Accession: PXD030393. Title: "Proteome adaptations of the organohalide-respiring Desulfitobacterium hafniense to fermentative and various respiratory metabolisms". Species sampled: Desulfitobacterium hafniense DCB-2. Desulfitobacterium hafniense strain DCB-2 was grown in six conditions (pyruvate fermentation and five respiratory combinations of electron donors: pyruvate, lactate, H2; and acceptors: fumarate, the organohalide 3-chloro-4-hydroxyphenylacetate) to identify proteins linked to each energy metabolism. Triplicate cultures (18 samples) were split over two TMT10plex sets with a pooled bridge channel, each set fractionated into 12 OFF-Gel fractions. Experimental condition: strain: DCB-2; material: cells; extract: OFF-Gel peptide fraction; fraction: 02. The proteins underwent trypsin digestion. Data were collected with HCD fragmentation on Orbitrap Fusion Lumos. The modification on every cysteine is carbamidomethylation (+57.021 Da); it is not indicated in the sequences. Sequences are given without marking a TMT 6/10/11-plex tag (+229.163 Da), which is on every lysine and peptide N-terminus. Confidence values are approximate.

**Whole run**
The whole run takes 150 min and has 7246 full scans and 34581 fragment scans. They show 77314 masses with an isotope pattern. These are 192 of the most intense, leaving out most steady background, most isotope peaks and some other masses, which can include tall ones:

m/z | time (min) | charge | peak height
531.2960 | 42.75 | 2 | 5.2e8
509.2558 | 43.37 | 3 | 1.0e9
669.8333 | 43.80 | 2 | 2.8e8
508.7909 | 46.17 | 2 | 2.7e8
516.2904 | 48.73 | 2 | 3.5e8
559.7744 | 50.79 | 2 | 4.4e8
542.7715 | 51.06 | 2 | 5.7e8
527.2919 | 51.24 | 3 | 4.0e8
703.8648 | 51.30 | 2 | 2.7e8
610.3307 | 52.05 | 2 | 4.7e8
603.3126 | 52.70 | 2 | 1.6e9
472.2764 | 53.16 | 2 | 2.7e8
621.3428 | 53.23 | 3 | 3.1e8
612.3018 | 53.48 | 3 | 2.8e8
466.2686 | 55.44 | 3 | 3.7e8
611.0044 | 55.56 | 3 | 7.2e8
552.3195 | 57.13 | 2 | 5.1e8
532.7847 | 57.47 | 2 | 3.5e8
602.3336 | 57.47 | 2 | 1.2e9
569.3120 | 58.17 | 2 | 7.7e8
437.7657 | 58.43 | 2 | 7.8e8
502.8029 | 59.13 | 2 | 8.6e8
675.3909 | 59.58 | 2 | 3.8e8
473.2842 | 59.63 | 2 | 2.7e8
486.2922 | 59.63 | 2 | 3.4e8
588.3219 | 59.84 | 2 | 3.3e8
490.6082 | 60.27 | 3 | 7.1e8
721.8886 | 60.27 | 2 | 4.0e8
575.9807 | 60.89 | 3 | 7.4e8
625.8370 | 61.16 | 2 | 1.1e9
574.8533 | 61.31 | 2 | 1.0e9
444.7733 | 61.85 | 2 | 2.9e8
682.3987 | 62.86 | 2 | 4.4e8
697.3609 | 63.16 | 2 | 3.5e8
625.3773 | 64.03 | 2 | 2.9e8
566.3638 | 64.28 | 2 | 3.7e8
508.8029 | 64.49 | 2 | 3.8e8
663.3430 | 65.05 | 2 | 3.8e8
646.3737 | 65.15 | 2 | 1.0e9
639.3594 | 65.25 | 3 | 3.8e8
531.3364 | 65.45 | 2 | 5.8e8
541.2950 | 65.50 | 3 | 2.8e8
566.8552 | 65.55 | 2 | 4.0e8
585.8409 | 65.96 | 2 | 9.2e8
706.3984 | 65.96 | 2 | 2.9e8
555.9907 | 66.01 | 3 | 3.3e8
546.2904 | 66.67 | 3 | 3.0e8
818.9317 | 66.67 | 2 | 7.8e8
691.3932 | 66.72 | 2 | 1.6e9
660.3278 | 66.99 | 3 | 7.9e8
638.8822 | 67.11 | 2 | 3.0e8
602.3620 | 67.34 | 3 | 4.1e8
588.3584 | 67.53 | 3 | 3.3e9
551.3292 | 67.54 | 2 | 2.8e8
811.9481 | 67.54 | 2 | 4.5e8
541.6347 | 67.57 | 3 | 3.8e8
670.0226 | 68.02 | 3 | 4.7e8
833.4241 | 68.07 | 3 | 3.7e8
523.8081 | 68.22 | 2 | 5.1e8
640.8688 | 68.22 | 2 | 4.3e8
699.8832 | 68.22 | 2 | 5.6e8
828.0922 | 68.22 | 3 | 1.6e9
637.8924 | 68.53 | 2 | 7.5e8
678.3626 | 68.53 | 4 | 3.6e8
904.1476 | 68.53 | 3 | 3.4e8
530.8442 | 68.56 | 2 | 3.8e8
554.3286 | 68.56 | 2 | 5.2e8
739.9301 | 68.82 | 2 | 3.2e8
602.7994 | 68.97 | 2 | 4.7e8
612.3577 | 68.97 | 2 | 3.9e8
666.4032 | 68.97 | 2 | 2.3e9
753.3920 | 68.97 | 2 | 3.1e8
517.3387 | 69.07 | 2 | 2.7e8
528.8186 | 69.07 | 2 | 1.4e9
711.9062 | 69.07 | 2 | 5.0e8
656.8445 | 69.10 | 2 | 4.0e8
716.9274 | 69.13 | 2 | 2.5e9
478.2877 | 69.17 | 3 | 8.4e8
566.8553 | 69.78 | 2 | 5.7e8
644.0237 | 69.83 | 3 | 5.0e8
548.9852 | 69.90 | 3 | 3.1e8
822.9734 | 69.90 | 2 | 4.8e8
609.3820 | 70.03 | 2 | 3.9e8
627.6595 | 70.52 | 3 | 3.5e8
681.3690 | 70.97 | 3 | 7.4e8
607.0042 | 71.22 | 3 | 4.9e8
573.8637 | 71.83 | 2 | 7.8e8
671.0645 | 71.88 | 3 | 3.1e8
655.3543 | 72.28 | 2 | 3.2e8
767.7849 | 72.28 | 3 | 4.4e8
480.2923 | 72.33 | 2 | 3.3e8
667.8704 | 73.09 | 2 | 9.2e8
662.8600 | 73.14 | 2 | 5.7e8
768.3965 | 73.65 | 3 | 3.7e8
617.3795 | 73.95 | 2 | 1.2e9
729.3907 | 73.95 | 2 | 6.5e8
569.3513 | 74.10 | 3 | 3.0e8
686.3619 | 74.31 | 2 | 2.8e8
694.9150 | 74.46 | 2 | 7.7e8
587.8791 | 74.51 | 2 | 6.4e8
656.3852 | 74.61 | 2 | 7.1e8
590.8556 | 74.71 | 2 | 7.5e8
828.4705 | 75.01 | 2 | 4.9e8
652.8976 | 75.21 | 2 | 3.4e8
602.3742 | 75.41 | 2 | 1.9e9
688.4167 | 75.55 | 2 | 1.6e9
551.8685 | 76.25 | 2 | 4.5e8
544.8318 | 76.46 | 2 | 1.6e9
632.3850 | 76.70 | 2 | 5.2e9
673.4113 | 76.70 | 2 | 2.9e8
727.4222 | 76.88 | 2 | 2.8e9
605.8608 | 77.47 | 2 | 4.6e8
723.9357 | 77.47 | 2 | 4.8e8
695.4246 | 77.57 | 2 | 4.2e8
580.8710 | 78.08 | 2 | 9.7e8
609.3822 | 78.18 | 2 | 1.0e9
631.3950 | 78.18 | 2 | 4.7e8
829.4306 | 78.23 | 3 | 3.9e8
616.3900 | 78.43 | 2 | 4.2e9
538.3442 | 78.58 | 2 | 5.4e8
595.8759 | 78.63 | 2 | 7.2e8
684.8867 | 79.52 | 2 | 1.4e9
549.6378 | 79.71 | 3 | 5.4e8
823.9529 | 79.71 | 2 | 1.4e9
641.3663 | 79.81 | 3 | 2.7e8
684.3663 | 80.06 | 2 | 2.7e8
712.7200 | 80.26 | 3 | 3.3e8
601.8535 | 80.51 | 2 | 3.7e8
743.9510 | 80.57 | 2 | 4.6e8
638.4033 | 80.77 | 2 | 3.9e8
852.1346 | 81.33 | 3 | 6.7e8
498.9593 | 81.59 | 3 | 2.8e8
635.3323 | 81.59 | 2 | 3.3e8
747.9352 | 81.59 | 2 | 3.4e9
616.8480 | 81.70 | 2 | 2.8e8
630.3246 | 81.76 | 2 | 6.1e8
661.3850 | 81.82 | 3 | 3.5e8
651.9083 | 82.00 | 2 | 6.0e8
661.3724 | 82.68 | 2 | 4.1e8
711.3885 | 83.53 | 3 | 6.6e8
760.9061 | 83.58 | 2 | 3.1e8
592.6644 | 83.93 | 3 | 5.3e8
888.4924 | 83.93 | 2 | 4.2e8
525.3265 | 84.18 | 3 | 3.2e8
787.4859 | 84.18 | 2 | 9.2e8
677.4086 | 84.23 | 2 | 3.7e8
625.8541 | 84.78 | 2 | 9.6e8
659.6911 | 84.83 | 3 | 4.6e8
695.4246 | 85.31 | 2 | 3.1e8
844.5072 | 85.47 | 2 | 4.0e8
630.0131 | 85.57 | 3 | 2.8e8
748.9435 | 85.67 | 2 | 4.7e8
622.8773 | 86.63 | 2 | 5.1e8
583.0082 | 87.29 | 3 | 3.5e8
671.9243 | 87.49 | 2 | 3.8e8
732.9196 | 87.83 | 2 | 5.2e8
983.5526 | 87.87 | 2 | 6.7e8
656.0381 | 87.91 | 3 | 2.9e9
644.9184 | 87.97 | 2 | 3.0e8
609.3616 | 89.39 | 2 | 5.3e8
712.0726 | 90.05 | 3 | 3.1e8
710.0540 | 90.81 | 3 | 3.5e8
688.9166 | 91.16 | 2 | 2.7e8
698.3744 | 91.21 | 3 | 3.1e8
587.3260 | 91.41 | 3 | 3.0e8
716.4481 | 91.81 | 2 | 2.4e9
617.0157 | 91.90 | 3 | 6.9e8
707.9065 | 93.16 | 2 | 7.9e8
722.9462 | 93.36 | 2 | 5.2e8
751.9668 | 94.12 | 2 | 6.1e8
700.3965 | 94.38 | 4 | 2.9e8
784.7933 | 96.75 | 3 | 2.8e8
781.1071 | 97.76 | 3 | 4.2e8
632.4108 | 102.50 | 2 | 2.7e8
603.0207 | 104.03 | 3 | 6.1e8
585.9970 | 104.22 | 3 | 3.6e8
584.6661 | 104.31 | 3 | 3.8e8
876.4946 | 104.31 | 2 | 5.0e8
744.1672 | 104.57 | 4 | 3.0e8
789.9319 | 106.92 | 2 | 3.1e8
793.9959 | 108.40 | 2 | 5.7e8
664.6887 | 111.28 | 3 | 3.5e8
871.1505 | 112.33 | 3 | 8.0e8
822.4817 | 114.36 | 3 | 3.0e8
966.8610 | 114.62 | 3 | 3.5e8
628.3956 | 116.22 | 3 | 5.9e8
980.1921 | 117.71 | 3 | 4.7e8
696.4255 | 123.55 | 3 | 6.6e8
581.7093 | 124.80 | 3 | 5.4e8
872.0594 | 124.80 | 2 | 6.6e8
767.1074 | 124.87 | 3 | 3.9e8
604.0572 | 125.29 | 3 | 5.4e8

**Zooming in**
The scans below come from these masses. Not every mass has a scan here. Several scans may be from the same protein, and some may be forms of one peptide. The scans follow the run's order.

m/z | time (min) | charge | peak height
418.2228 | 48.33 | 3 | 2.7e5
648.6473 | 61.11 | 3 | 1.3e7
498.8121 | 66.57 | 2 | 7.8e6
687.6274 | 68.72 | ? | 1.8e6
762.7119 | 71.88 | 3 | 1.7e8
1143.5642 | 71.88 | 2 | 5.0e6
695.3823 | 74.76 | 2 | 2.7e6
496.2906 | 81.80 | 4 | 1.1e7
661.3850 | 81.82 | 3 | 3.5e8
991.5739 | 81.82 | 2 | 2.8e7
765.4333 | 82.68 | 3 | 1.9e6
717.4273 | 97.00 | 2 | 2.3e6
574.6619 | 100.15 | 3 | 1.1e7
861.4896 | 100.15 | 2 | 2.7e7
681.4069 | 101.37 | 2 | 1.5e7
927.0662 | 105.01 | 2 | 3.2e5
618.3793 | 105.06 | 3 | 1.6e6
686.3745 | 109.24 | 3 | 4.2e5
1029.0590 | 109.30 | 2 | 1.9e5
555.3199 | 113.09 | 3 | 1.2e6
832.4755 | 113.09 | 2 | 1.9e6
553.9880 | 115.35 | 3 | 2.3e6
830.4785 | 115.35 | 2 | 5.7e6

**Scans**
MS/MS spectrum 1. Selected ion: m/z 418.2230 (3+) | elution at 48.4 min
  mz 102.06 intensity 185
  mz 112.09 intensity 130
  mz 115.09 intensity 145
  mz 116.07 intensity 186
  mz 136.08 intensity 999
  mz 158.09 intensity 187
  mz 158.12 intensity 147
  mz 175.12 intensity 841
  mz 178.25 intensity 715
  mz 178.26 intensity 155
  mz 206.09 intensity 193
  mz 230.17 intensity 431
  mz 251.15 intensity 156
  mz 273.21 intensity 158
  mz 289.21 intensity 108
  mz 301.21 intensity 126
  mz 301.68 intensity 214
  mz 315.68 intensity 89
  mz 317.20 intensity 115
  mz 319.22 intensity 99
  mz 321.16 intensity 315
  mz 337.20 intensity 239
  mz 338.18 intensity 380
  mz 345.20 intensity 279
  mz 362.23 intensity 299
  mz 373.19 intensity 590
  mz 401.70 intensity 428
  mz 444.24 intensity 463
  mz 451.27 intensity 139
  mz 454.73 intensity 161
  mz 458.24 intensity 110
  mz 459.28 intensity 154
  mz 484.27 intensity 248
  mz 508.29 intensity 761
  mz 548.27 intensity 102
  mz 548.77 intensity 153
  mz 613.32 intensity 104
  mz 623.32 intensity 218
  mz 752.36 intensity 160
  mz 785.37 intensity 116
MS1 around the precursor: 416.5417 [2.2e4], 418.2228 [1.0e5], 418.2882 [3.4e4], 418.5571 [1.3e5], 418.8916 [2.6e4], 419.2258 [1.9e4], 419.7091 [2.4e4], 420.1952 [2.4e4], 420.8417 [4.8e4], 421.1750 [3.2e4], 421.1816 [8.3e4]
Assignments: y(1) = 175.12 | y(2) = 338.18 | y(3) = 451.27 | y(4) = 508.29 | y(5) = 623.32 | y(6) = 752.36 | y(7)^2 = 454.73 | b(1) = 345.20 | b(2)^2 = 251.15 | b(3)^2 = 315.68 | b(4)^2 = 373.19 | b(5)^2 = 401.70 | b(6)^2 = 458.24 | y(1)-NH3 = 158.09 | y(2)-NH3 = 321.16 | b(2)-NH3 = 484.27 | b(3)-NH3 = 613.32 | b(5)-NH3 = 785.37 | a(1) = 317.20 | immonium E = 102.06 | immonium R-NH3 = 112.09 | immonium Y = 136.08 | intact tag = 230.17
Proposed peptide: DREDGLYR
Match confidence: secure, 99%
From: GTPase Obg (obg, B8FUR9)

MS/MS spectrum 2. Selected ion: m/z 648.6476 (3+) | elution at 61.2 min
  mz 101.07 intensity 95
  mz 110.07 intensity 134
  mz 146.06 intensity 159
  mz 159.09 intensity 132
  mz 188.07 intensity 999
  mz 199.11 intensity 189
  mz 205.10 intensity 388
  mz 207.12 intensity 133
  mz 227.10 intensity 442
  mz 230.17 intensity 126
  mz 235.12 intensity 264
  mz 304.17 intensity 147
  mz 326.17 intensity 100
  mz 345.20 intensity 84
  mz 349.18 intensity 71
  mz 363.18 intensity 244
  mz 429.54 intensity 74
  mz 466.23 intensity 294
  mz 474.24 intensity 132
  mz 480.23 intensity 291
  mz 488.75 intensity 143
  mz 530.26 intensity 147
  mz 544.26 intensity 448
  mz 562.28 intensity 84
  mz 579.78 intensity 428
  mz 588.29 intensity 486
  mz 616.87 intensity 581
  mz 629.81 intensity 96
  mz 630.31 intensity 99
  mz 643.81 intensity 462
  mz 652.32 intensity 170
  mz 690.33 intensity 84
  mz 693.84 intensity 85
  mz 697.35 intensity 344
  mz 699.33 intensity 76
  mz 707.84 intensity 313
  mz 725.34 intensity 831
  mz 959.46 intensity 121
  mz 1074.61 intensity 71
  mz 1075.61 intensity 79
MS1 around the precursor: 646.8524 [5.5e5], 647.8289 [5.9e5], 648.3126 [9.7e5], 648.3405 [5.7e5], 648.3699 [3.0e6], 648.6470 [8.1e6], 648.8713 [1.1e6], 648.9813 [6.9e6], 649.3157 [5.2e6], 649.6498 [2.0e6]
Assignments: y(1) = 205.10 | y(2) = 304.17 | y(4) = 530.26 | b(1) = 345.20 | b(2) = 474.24 | b(3) = 588.29 | b(4) = 725.34 | b(4)^2 = 363.18 | b(6) = 959.46 | b(6)^2 = 480.23 | b(7)^2 = 544.26 | b(8)^2 = 579.78 | b(9)^2 = 643.81 | b(10)^2 = 707.84 | b(10)-NH3^2 = 699.33 | a(4) = 697.35 | internal PE-CO = 199.11 | internal HP-CO = 207.12 | internal PE = 227.10 | internal HP = 235.12 | internal PEV = 326.17 | internal PHQAQ = 562.28 | internal PHQAQQ = 690.33 | immonium Q = 101.07 | immonium H = 110.07 | immonium W = 159.09 | intact tag = 230.17
Proposed peptide: DENHPHQAQQPEVW
Match confidence: secure, 99%
From: Large ribosomal subunit protein uL13 (rplM, B8FW04)

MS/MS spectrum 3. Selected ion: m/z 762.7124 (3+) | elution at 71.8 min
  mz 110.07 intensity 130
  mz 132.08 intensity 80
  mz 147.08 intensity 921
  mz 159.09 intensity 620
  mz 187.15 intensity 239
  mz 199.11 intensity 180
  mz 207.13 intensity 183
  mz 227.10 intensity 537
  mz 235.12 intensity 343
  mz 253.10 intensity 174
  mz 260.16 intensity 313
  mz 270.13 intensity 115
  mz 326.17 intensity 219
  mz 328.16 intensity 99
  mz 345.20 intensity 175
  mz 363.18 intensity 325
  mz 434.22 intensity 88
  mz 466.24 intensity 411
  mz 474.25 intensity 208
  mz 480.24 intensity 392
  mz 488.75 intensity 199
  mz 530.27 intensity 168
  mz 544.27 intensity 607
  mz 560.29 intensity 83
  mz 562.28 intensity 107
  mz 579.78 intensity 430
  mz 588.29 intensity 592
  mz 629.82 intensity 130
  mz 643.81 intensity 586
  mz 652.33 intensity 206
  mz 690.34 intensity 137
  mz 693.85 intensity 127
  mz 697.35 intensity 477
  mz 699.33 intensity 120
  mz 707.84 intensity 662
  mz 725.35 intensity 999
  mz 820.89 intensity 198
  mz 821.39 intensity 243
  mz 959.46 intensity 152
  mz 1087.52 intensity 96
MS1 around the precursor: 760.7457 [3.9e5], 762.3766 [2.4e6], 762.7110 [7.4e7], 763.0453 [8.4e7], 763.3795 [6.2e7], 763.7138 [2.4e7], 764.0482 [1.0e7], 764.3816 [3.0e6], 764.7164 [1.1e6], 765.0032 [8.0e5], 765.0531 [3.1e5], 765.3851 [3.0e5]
Against scan 2, this peptide measures about 342.19 Da heavier. Recurring here: scan 2's b(4), b(4)^2, b(6), b(6)^2, b(7)^2, b(8)^2, b(9)^2 and b(10)^2.
Assignments: y(1) = 147.08 | y(2) = 260.16 | b(1) = 345.20 | b(2) = 474.25 | b(3) = 588.29 | b(4) = 725.35 | b(4)^2 = 363.18 | b(6) = 959.46 | b(6)^2 = 480.24 | b(7) = 1087.52 | b(7)^2 = 544.27 | b(8)^2 = 579.78 | b(9)^2 = 643.81 | b(10)^2 = 707.84 | b(12)^2 = 820.89 | y(4)-NH3 = 530.27 | b(10)-NH3^2 = 699.33 | a(3) = 560.29 | a(4) = 697.35 | internal PE-CO = 199.11 | internal HP-CO = 207.13 | internal PE = 227.10 | internal HP = 235.12 | internal PEV = 326.17 | internal QAQ = 328.16 | internal PHQA = 434.22 | internal PHQAQ = 562.28 | internal PHQAQQ = 690.34 | immonium H = 110.07 | immonium W = 159.09 | b(12)^2 isotope = 821.39
Proposed peptide: DENHPHQAQQPEVWTIQ
Match confidence: secure, 99%
From: Large ribosomal subunit protein uL13 (rplM, B8FW04)

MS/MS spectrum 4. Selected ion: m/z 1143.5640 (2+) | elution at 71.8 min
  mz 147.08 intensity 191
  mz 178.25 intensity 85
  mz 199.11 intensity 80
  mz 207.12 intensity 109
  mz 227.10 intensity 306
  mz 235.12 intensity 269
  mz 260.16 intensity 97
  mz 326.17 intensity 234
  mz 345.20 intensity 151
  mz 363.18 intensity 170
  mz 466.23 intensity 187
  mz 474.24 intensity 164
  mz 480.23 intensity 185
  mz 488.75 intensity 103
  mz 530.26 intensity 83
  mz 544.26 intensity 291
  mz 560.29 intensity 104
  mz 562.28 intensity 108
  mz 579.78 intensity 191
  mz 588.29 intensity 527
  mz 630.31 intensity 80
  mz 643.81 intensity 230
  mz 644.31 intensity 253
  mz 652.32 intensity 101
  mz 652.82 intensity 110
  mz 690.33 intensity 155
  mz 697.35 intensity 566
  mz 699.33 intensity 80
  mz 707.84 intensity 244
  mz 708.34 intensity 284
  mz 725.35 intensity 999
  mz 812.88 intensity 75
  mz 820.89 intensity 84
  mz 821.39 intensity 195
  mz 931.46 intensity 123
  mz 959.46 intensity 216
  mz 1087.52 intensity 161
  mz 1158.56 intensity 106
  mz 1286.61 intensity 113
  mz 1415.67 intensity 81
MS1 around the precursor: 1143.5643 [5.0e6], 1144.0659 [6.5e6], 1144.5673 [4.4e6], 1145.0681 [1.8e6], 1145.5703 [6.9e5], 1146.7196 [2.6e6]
The same neutral mass as scan 3, at another charge and at about the same time. Recurring here: that scan's b(6), b(7), b(8)^2, b(9)^2, b(10)^2, b(12)^2, y(1) and y(2).
Assignments: y(1) = 147.08 | y(2) = 260.16 | b(1) = 345.20 | b(2) = 474.24 | b(3) = 588.29 | b(4) = 725.35 | b(6) = 959.46 | b(7) = 1087.52 | b(8) = 1158.56 | b(8)^2 = 579.78 | b(9) = 1286.61 | b(9)^2 = 643.81 | b(10)^2 = 707.84 | b(12)^2 = 820.89 | y(4)-NH3 = 530.26 | b(10)-NH3^2 = 699.33 | a(3) = 560.29 | a(4) = 697.35 | a(6) = 931.46 | internal PE-CO = 199.11 | internal HP-CO = 207.12 | internal PE = 227.10 | internal HP = 235.12 | internal PEV = 326.17 | internal PHQ = 363.18 | internal PHQAQ = 562.28 | internal PHQAQQ = 690.33 | b(9)^2 isotope = 644.31 | b(10)^2 isotope = 708.34
Proposed peptide: DENHPHQAQQPEVWTIQ
Match confidence: secure, 99%
From: Large ribosomal subunit protein uL13 (rplM, B8FW04)

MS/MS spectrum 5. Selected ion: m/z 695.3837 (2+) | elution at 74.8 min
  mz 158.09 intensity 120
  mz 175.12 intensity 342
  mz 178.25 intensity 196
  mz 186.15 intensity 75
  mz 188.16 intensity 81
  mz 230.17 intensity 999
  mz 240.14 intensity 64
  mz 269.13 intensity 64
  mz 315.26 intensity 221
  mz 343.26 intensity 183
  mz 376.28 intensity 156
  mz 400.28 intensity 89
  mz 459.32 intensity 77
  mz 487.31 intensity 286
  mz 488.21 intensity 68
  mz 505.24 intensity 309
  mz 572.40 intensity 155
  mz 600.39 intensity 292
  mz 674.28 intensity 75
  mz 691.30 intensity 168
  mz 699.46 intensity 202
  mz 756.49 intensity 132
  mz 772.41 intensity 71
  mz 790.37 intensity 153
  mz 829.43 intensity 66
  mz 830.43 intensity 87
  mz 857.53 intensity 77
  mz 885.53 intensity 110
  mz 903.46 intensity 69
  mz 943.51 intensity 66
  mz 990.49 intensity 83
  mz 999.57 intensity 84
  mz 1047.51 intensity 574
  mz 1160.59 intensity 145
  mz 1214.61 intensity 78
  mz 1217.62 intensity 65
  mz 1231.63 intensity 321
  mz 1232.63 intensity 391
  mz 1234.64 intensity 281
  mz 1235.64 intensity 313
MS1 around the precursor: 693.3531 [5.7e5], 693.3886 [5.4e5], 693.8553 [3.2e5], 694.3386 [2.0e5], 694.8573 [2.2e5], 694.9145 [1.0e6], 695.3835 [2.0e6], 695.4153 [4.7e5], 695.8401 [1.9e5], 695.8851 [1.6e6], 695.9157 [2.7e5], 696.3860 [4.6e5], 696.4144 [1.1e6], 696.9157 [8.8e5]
Assignments: y(1) = 175.12 | y(5) = 505.24 | y(7) = 691.30 | y(8) = 790.37 | y(9) = 903.46 | y(10) = 990.49 | y(11) = 1047.51 | b(1) = 343.26 | b(2) = 400.28 | b(3) = 487.31 | b(4) = 600.39 | b(5) = 699.46 | b(6) = 756.49 | b(7) = 885.53 | b(9) = 999.57 | y(1)-NH3 = 158.09 | y(5)-NH3 = 488.21 | y(7)-NH3 = 674.28 | a(1) = 315.26 | a(3) = 459.32 | a(4) = 572.40 | a(7) = 857.53 | intact tag = 230.17
Proposed peptide: IGSIVGEGGSER
Match confidence: secure, 99%
From: Beta-galactosidase/beta-glucuronidase-like protein (Dhaf_4077, B8FT70)

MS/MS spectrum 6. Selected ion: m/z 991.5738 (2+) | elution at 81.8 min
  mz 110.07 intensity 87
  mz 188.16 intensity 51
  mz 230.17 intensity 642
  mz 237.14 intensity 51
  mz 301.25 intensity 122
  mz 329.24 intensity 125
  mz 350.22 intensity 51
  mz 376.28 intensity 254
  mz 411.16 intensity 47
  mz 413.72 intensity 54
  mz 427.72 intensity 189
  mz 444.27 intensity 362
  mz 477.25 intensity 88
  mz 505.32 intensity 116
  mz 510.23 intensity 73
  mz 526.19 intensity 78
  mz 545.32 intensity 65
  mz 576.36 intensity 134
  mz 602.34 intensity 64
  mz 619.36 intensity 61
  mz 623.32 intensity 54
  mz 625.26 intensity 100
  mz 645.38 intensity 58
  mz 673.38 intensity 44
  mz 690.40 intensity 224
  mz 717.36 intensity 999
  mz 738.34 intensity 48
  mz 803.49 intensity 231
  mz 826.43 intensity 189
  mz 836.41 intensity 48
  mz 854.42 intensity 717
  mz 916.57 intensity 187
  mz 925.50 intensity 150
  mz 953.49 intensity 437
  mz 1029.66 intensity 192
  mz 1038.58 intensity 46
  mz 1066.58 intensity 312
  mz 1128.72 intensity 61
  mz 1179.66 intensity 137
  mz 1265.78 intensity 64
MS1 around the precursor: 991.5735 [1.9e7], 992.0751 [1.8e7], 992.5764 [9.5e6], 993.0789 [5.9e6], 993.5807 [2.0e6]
Assignments: y(1) = 376.28 | y(2) = 505.32 | y(3) = 576.36 | y(4) = 690.40 | y(5) = 803.49 | y(6) = 916.57 | y(7) = 1029.66 | y(8) = 1128.72 | y(9) = 1265.78 | b(1) = 329.24 | b(2) = 444.27 | b(3) = 545.32 | b(4) = 602.34 | b(5) = 717.36 | b(6) = 854.42 | b(7) = 953.49 | b(7)^2 = 477.25 | b(8) = 1066.58 | b(9) = 1179.66 | y(4)-NH3 = 673.38 | b(6)-H2O = 836.41 | a(1) = 301.25 | a(6) = 826.43 | a(7) = 925.50 | a(8) = 1038.58 | internal HV = 237.14 | internal HVI = 350.22 | internal TGDH = 411.16 | immonium H = 110.07 | intact tag = 230.17
Proposed peptide: VDTGDHVIIINAEK
Match confidence: secure, 99%
From: Large ribosomal subunit protein uL13 (rplM, B8FW04)

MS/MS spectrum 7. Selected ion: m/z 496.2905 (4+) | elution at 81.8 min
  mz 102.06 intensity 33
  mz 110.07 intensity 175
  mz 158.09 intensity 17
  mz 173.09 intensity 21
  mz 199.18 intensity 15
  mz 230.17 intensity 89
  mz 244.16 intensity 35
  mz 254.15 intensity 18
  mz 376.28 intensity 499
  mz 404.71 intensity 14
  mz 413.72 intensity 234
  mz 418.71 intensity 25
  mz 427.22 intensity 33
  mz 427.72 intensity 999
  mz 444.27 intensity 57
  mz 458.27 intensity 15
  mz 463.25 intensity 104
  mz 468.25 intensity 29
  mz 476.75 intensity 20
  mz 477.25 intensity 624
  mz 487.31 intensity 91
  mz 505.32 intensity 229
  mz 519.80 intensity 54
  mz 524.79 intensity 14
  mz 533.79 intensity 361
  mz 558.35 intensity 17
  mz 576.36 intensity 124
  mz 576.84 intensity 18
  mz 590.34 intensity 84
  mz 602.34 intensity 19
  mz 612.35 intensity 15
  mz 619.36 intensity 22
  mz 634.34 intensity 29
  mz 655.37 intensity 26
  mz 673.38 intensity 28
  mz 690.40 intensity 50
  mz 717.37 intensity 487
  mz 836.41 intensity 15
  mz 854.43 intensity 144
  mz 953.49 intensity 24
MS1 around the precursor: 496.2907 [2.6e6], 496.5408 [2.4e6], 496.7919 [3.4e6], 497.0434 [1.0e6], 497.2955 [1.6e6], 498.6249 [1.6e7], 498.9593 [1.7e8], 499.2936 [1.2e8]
The same neutral mass as scan 6, in a different charge state and at about the same time. Shared peaks include that scan's b(5), b(6), b(7), b(7)^2, y(1), y(2), y(3) and y(4).
Assignments: y(1) = 376.28 | y(2) = 505.32 | y(3) = 576.36 | y(4) = 690.40 | b(2) = 444.27 | b(4) = 602.34 | b(5) = 717.37 | b(6) = 854.43 | b(6)^2 = 427.72 | b(7) = 953.49 | b(7)^2 = 477.25 | b(8)^2 = 533.79 | b(9)^2 = 590.34 | y(2)-H2O = 487.31 | y(2)-H2O^2 = 244.16 | y(3)-H2O = 558.35 | y(4)-NH3 = 673.38 | b(6)-H2O = 836.41 | b(6)-H2O^2 = 418.71 | b(7)-H2O^2 = 468.25 | b(8)-H2O^2 = 524.79 | immonium E = 102.06 | immonium H = 110.07 | intact tag = 230.17
Proposed peptide: VDTGDHVIIINAEK
Match confidence: secure, 99%
From: Large ribosomal subunit protein uL13 (rplM, B8FW04)

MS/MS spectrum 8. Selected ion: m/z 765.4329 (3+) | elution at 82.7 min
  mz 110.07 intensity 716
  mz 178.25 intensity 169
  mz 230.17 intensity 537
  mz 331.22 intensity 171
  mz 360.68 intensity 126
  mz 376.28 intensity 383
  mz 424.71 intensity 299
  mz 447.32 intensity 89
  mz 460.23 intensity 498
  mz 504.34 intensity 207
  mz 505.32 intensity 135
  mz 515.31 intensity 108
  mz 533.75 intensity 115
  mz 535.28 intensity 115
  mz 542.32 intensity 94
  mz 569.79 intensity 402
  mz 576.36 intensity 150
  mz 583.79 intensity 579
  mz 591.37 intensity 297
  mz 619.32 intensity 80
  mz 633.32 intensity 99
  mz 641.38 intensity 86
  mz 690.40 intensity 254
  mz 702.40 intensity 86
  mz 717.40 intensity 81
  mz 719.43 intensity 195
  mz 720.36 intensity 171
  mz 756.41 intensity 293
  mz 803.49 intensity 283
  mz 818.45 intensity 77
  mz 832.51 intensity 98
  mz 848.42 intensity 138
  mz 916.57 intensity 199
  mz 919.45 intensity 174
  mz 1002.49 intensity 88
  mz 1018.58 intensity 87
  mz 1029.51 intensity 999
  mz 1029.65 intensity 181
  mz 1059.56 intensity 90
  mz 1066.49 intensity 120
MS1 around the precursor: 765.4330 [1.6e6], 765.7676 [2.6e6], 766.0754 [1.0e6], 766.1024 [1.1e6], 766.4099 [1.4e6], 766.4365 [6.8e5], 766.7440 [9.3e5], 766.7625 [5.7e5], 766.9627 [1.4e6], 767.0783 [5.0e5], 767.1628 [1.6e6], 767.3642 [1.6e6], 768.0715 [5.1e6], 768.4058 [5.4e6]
Relative to scan 6, the neutral mass is about 312.14 Da heavier. Shared peaks include that scan's y(1), y(2), y(3), y(4), y(5), y(6) and y(7). Moved by the same mass, divided by the ion's charge: scan 6's b(1) to 641.38 (b(4) here), b(2) to 756.41 (b(5) here), b(5) to 1029.51 (b(8) here), b(7)^2 to 633.32 (b(10)^2 here).
Assignments: y(1) = 376.28 | y(2) = 505.32 | y(3) = 576.36 | y(4) = 690.40 | y(5) = 803.49 | y(6) = 916.57 | y(7) = 1029.65 | b(1) = 331.22 | b(3) = 542.32 | b(4) = 641.38 | b(5) = 756.41 | b(8) = 1029.51 | b(9)^2 = 583.79 | b(10)^2 = 633.32 | y(13)-H2O^2 = 818.45 | immonium H = 110.07 | intact tag = 230.17
Proposed peptide: TPNVDTGDHVIIINAEK
Match confidence: secure, 99%
From: Large ribosomal subunit protein uL13 (rplM, B8FW04)

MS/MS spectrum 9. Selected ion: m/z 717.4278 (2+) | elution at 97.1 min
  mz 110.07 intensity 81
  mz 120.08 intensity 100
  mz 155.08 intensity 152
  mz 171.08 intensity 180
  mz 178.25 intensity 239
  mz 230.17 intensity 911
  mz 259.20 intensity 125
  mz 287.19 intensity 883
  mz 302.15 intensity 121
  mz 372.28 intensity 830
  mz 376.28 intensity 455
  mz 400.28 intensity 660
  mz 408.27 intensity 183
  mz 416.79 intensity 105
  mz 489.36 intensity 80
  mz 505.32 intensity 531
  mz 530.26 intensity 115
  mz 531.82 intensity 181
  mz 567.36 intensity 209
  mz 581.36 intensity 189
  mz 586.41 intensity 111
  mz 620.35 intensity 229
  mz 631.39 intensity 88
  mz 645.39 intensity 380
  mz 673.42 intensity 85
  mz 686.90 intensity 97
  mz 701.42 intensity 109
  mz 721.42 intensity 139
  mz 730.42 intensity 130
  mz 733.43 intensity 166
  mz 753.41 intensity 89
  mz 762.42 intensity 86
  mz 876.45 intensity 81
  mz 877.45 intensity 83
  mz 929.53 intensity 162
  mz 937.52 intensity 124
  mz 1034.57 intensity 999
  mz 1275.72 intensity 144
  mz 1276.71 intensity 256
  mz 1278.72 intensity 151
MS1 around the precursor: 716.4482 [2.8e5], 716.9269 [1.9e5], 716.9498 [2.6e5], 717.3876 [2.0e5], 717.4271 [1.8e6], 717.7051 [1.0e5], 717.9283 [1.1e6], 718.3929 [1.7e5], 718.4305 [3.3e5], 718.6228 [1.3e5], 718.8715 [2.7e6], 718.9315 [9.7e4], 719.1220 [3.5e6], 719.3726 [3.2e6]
Assignments: y(1) = 376.28 | y(2) = 505.32 | y(3) = 620.35 | y(4) = 733.43 | y(6) = 937.52 | y(7) = 1034.57 | b(1) = 287.19 | b(2) = 400.28 | b(5) = 701.42 | b(7) = 929.53 | a(1) = 259.20 | a(2) = 372.28 | a(5) = 673.42 | internal PG = 155.08 | internal PGF = 302.15 | internal PGFLD = 530.26 | immonium F = 120.08 | intact tag = 230.17
Proposed peptide: GIPGFLDEK
Match confidence: secure, 99%
From: Flagellar assembly factor FliW (fliW, B8FTV7)

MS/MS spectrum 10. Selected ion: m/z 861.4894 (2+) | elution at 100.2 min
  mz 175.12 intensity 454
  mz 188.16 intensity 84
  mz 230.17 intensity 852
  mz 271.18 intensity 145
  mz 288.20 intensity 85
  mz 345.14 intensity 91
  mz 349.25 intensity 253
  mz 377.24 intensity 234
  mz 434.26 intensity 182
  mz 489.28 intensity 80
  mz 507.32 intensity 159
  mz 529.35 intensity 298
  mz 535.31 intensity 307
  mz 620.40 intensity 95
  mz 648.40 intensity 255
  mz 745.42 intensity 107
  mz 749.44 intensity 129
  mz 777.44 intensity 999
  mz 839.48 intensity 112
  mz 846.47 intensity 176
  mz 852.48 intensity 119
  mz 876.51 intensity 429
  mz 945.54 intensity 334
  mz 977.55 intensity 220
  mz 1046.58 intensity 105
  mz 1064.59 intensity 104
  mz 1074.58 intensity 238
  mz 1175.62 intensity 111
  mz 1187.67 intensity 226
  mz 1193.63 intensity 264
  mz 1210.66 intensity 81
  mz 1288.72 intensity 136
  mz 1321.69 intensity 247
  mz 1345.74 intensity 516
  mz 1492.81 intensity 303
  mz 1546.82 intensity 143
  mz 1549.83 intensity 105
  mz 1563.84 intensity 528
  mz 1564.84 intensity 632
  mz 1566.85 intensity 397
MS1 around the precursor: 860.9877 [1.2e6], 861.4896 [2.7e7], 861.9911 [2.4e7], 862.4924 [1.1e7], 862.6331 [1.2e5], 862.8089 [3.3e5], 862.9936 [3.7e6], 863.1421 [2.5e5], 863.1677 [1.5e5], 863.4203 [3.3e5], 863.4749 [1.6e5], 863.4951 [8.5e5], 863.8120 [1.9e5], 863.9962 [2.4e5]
Assignments: y(1) = 175.12 | y(2) = 288.20 | y(4) = 529.35 | y(6) = 745.42 | y(7) = 846.47 | y(8) = 945.54 | y(9) = 1074.58 | y(10) = 1187.67 | y(11) = 1288.72 | y(12) = 1345.74 | b(1) = 377.24 | b(2) = 434.26 | b(3) = 535.31 | b(4) = 648.40 | b(5) = 777.44 | b(6) = 876.51 | b(7) = 977.55 | b(8) = 1064.59 | b(9) = 1193.63 | b(10) = 1321.69 | y(2)-NH3 = 271.18 | b(8)-H2O = 1046.58 | b(9)-H2O = 1175.62 | a(1) = 349.25 | a(3) = 507.32 | a(4) = 620.40 | a(5) = 749.44 | precursor-H2O^2 = 852.48 | internal SEQ = 345.14 | intact tag = 230.17
Proposed peptide: FGTLEVTSEQIIR
Match confidence: secure, 99%
From: Flagellar assembly factor FliW (fliW, B8FTV7)

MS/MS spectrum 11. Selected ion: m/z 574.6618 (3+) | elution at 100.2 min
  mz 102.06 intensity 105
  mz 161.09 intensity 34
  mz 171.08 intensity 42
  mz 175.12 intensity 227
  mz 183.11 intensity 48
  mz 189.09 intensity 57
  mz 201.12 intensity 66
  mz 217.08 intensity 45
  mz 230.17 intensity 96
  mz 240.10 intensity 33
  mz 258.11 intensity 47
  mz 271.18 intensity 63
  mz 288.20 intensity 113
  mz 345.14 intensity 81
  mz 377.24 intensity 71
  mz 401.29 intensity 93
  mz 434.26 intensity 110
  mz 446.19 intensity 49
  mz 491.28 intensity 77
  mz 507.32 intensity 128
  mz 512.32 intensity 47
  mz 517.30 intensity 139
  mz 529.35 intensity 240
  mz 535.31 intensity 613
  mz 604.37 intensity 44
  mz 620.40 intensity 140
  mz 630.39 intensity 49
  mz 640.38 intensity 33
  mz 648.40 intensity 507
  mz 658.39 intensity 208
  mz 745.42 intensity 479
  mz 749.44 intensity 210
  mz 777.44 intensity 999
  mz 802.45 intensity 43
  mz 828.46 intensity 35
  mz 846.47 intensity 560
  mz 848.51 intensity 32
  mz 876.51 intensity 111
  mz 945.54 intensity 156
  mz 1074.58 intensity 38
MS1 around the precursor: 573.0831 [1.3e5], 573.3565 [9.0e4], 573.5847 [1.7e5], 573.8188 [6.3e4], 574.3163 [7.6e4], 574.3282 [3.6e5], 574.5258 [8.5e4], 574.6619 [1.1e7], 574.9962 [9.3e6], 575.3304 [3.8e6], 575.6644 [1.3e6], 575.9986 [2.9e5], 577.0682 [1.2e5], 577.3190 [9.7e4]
Same neutral mass as scan 10, at another charge and at about the same time. Shared peaks include scan 10's b(6), y(1), y(2), y(4), y(6), y(7), y(8) and y(9).
Assignments: y(1) = 175.12 | y(2) = 288.20 | y(3) = 401.29 | y(4) = 529.35 | y(5) = 658.39 | y(6) = 745.42 | y(7) = 846.47 | y(8) = 945.54 | y(9) = 1074.58 | b(1) = 377.24 | b(2) = 434.26 | b(3) = 535.31 | b(4) = 648.40 | b(5) = 777.44 | b(6) = 876.51 | y(2)-NH3 = 271.18 | y(4)-NH3 = 512.32 | y(5)-H2O = 640.38 | y(7)-H2O = 828.46 | b(3)-H2O = 517.30 | b(4)-H2O = 630.39 | a(3) = 507.32 | a(4) = 620.40 | a(5) = 749.44 | a(6) = 848.51 | internal TS-CO = 161.09 | internal TS-H2O = 171.08 | internal VT-H2O = 183.11 | internal TS = 189.09 | internal VT = 201.12 | internal SE = 217.08 | internal EQ-H2O = 240.10 | internal EQ = 258.11 | internal SEQ = 345.14 | internal TSEQ = 446.19 | immonium E = 102.06 | intact tag = 230.17
Proposed peptide: FGTLEVTSEQIIR
Match confidence: secure, 99%
From: Flagellar assembly factor FliW (fliW, B8FTV7)

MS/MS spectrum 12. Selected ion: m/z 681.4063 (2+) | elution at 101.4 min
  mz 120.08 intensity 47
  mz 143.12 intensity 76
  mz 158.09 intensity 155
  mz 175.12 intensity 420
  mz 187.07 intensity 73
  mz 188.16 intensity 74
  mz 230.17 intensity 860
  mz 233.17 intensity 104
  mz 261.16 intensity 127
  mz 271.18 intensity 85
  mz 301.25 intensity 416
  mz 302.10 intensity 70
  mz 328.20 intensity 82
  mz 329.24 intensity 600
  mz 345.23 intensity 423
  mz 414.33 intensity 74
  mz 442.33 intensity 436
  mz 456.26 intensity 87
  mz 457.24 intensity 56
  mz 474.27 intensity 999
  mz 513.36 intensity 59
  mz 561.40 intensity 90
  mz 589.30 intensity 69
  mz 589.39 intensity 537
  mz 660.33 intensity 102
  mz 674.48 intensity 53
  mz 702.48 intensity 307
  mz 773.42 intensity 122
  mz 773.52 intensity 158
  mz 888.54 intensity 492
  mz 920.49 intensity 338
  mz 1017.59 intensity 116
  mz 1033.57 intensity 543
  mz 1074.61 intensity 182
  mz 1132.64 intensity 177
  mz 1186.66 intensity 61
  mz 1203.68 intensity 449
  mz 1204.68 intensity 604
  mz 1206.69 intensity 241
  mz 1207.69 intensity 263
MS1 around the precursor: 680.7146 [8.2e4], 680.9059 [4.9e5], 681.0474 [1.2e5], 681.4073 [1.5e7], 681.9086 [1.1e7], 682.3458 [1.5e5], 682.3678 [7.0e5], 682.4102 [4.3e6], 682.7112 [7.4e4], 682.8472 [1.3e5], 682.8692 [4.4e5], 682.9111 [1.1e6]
Assignments: y(1) = 175.12 | y(3) = 345.23 | y(4) = 474.27 | y(5) = 589.30 | y(6) = 660.33 | y(7) = 773.42 | y(8) = 920.49 | y(9) = 1033.57 | b(1) = 329.24 | b(2) = 442.33 | b(3) = 589.39 | b(4) = 702.48 | b(5) = 773.52 | b(6) = 888.54 | b(7) = 1017.59 | b(8) = 1074.61 | y(1)-NH3 = 158.09 | y(2)-NH3 = 271.18 | y(3)-NH3 = 328.20 | y(4)-H2O = 456.26 | y(4)-NH3 = 457.24 | a(1) = 301.25 | a(2) = 414.33 | a(3) = 561.40 | a(4) = 674.48 | internal AD = 187.07 | internal IF-CO = 233.17 | internal IF = 261.16 | internal DEG = 302.10 | immonium F = 120.08 | intact tag = 230.17
Proposed peptide: VIFIADEGLR
Match confidence: secure, 99%
From: GTPase Obg (obg, B8FUR9)

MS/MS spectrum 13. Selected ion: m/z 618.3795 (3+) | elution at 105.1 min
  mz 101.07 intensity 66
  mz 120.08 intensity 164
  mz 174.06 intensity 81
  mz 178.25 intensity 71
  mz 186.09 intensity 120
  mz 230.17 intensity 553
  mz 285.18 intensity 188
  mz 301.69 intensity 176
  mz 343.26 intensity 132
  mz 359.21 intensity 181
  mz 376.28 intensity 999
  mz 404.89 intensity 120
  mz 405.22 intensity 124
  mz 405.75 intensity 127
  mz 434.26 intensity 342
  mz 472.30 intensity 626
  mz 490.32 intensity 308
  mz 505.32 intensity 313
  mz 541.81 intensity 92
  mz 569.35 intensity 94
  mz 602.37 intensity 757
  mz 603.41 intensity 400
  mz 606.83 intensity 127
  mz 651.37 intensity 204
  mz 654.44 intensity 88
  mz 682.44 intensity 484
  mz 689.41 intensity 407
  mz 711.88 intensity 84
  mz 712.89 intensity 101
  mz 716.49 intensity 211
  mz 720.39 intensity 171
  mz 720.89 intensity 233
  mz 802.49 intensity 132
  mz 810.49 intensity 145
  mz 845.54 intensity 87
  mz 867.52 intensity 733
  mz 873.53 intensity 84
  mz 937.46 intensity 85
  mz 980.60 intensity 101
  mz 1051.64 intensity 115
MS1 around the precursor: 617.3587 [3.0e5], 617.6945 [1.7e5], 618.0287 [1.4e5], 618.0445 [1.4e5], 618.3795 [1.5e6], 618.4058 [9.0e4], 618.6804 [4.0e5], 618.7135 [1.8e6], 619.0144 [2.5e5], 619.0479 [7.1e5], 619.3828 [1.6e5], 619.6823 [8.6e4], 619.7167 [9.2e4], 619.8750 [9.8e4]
Assignments: y(1) = 376.28 | y(2) = 505.32 | y(3) = 602.37 | y(3)^2 = 301.69 | y(4) = 689.41 | y(5) = 802.49 | y(6) = 873.53 | b(1) = 359.21 | b(2) = 472.30 | b(3) = 569.35 | b(4) = 682.44 | b(5) = 810.49 | b(6) = 867.52 | b(7) = 980.60 | b(8) = 1051.64 | a(4) = 654.44 | internal QG = 186.09 | immonium Q = 101.07 | intact tag = 230.17
Proposed peptide: ELPIQGLALSPEK
Match confidence: secure, 99%
From: Beta-galactosidase/beta-glucuronidase-like protein (Dhaf_4077, B8FT70)

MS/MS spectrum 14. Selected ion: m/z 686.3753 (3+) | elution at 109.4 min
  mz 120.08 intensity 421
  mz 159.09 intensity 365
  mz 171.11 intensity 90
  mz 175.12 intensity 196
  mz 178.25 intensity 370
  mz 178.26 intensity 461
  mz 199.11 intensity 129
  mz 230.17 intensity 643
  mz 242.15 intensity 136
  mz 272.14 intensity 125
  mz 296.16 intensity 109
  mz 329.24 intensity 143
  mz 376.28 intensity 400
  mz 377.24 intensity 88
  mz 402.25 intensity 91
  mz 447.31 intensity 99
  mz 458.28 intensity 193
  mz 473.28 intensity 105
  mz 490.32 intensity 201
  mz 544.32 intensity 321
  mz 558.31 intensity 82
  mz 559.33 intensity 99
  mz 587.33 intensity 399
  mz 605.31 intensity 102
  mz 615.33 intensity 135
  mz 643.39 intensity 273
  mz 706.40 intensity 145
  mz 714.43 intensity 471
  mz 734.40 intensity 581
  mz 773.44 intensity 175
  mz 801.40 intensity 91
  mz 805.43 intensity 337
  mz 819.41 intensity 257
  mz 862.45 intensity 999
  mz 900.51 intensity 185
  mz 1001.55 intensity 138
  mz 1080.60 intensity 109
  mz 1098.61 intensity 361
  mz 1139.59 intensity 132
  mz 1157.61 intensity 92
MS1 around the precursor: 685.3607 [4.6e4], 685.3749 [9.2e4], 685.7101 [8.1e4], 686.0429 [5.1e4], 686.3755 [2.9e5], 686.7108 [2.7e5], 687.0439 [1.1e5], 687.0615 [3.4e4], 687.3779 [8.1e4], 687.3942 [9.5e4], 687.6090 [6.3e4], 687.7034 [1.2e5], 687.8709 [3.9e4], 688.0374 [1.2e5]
Assignments: y(1) = 175.12 | y(3) = 402.25 | y(4) = 473.28 | y(5) = 544.32 | y(6) = 643.39 | y(7) = 714.43 | y(8) = 900.51 | y(9) = 1001.55 | y(10) = 1098.61 | b(1) = 329.24 | b(2) = 458.28 | b(3) = 587.33 | b(4) = 734.40 | b(5) = 805.43 | b(6) = 862.45 | b(9) = 1157.61 | y(2)-NH3 = 272.14 | y(10)-H2O = 1080.60 | b(9)-H2O = 1139.59 | a(3) = 559.33 | a(4) = 706.40 | internal AV = 171.11 | internal PT = 199.11 | internal AVA = 242.15 | internal PPT = 296.16 | immonium F = 120.08 | immonium W = 159.09 | intact tag = 230.17
Proposed peptide: VEEFAGPPTWAVAAINR
Match confidence: secure, 99%
From: Transcriptional regulator, MerR family (Dhaf_3961, B8FSI6)

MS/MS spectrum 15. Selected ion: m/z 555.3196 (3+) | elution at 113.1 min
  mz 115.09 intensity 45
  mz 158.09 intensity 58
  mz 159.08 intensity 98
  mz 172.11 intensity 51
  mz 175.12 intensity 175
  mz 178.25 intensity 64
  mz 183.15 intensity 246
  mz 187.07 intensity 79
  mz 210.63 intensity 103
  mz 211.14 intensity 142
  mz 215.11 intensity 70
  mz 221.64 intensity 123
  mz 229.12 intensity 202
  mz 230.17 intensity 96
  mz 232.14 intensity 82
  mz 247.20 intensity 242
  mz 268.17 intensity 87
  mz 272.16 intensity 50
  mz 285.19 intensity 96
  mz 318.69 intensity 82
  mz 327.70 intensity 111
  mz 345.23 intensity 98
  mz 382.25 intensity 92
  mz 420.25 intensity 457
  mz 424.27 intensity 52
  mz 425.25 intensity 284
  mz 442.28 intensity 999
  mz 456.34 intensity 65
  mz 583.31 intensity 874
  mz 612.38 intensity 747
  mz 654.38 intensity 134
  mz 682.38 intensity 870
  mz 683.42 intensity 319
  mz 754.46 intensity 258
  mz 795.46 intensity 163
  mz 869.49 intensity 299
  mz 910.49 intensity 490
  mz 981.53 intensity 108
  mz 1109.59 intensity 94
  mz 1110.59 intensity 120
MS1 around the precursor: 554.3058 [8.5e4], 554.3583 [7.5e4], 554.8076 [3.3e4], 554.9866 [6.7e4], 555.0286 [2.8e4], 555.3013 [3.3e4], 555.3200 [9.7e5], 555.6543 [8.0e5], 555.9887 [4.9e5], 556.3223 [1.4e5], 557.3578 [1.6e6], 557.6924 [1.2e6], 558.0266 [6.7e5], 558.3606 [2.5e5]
Assignments: y(1) = 175.12 | y(2) = 232.14 | y(3) = 345.23 | y(4) = 442.28 | y(4)^2 = 221.64 | y(6) = 612.38 | y(7) = 683.42 | y(8) = 754.46 | y(9) = 869.49 | b(1) = 420.25 | b(2) = 583.31 | b(3) = 682.38 | b(4) = 795.46 | b(5) = 910.49 | b(6) = 981.53 | b(8) = 1109.59 | y(1)-NH3 = 158.09 | y(2)-NH3 = 215.11 | y(4)-H2O = 424.27 | y(4)-NH3 = 425.25 | a(3) = 654.38 | internal DA-CO = 159.08 | internal LP-CO = 183.15 | internal DA = 187.07 | internal LP = 211.14 | internal ID = 229.12 | internal GLP = 268.17 | intact tag = 230.17 | b(8) isotope = 1110.59
Proposed peptide: W(kyn)YVIDAAGLPLGR
Match confidence: probable, 90%
From: Large ribosomal subunit protein uL13 (rplM, B8FW04)

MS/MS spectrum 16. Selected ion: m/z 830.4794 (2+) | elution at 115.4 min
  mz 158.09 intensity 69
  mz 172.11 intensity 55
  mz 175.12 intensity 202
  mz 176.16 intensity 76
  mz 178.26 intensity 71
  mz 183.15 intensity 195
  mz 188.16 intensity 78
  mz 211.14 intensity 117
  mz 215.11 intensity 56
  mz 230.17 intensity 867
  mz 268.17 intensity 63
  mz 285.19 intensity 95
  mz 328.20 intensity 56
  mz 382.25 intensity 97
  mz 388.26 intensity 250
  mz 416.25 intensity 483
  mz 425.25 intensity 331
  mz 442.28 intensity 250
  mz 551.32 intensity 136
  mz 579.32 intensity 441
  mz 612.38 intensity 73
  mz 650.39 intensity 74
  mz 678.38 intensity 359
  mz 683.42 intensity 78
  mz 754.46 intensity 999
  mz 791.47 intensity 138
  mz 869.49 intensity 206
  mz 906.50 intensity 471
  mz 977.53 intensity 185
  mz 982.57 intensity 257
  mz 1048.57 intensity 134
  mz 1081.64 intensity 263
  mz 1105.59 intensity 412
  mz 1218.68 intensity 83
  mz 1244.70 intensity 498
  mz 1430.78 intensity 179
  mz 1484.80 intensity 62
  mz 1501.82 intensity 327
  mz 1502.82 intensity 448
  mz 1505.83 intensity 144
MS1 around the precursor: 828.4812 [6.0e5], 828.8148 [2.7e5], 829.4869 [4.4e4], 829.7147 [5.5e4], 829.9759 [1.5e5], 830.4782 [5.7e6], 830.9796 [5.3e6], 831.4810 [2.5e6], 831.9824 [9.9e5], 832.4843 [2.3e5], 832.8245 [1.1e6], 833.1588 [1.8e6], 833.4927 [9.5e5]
Compared with scan 15, the neutral mass is about 3.99 Da lighter. Shared peaks include that scan's y(1), y(4), y(6), y(7), y(8) and y(9). Shifted by that mass: scan 15's b(1) to 416.25, b(2) to 579.32, b(3) to 678.38, b(4) to 791.47, b(5) to 906.50.
Assignments: y(1) = 175.12 | y(4) = 442.28 | y(6) = 612.38 | y(7) = 683.42 | y(8) = 754.46 | y(9) = 869.49 | y(10) = 982.57 | y(11) = 1081.64 | y(12) = 1244.70 | b(1) = 416.25 | b(2) = 579.32 | b(3) = 678.38 | b(4) = 791.47 | b(5) = 906.50 | b(6) = 977.53 | b(7) = 1048.57 | b(8) = 1105.59 | b(9) = 1218.68 | y(1)-NH3 = 158.09 | y(2)-NH3 = 215.11 | y(3)-NH3 = 328.20 | y(4)-NH3 = 425.25 | a(1) = 388.26 | a(2) = 551.32 | a(3) = 650.39 | internal LP-CO = 183.15 | internal LP = 211.14 | internal GLP = 268.17 | intact tag = 230.17
Proposed peptide: WYVIDAAGLPLGR
Match confidence: secure, 99%
From: Large ribosomal subunit protein uL13 (rplM, B8FW04)

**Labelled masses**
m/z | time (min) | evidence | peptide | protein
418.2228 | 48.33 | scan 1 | DREDGLYR | obg
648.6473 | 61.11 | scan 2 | DENHPHQAQQPEVW | rplM
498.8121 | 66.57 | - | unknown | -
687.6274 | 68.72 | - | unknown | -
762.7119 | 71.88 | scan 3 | DENHPHQAQQPEVWTIQ | rplM
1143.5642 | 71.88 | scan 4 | DENHPHQAQQPEVWTIQ | rplM
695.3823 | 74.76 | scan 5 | IGSIVGEGGSER | Beta-galactosidase/beta-glucuronidase-like protein (B8FT70)
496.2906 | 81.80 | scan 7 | VDTGDHVIIINAEK | rplM
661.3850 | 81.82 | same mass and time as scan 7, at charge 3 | VDTGDHVIIINAEK | rplM
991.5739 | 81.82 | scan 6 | VDTGDHVIIINAEK | rplM
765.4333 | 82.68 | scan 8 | TPNVDTGDHVIIINAEK | rplM
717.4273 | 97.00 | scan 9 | GIPGFLDEK | fliW
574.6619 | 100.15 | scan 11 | FGTLEVTSEQIIR | fliW
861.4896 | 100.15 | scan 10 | FGTLEVTSEQIIR | fliW
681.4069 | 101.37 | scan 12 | VIFIADEGLR | obg
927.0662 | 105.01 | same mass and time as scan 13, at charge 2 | ELPIQGLALSPEK | Beta-galactosidase/beta-glucuronidase-like protein (B8FT70)
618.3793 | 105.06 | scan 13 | ELPIQGLALSPEK | Beta-galactosidase/beta-glucuronidase-like protein (B8FT70)
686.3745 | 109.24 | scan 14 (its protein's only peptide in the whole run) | VEEFAGPPTWAVAAINR | Transcriptional regulator, MerR family (B8FSI6) (rests on one peptide)
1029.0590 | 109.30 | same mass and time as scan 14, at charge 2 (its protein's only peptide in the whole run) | VEEFAGPPTWAVAAINR | Transcriptional regulator, MerR family (B8FSI6) (rests on one peptide)
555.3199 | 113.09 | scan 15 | W(kyn)YVIDAAGLPLGR | rplM
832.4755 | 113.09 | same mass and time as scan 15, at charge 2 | W(kyn)YVIDAAGLPLGR | rplM
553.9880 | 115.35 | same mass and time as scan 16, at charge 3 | WYVIDAAGLPLGR | rplM
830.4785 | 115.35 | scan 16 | WYVIDAAGLPLGR | rplM

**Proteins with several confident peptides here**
- Scans 1 and 12: 2 peptides of GTPase Obg (obg, B8FUR9). These scans cover residues 44-53 and 381-388 of its 424 residues.
- Scans 2, 3, 4, 6, 7, 8, 15 and 16: 5 peptides of Large ribosomal subunit protein uL13 (rplM, B8FW04). These scans cover residues 15-27, 45-61 and 127-143 of its 143 residues.
- Scans 5 and 13: 2 peptides of Beta-galactosidase/beta-glucuronidase-like protein (Dhaf_4077, B8FT70). These scans cover residues 133-144 and 320-332 of its 707 residues.
- Scans 9, 10 and 11: 2 peptides of Flagellar assembly factor FliW (fliW, B8FTV7). These scans cover residues 8-20 and 24-32 of its 152 residues.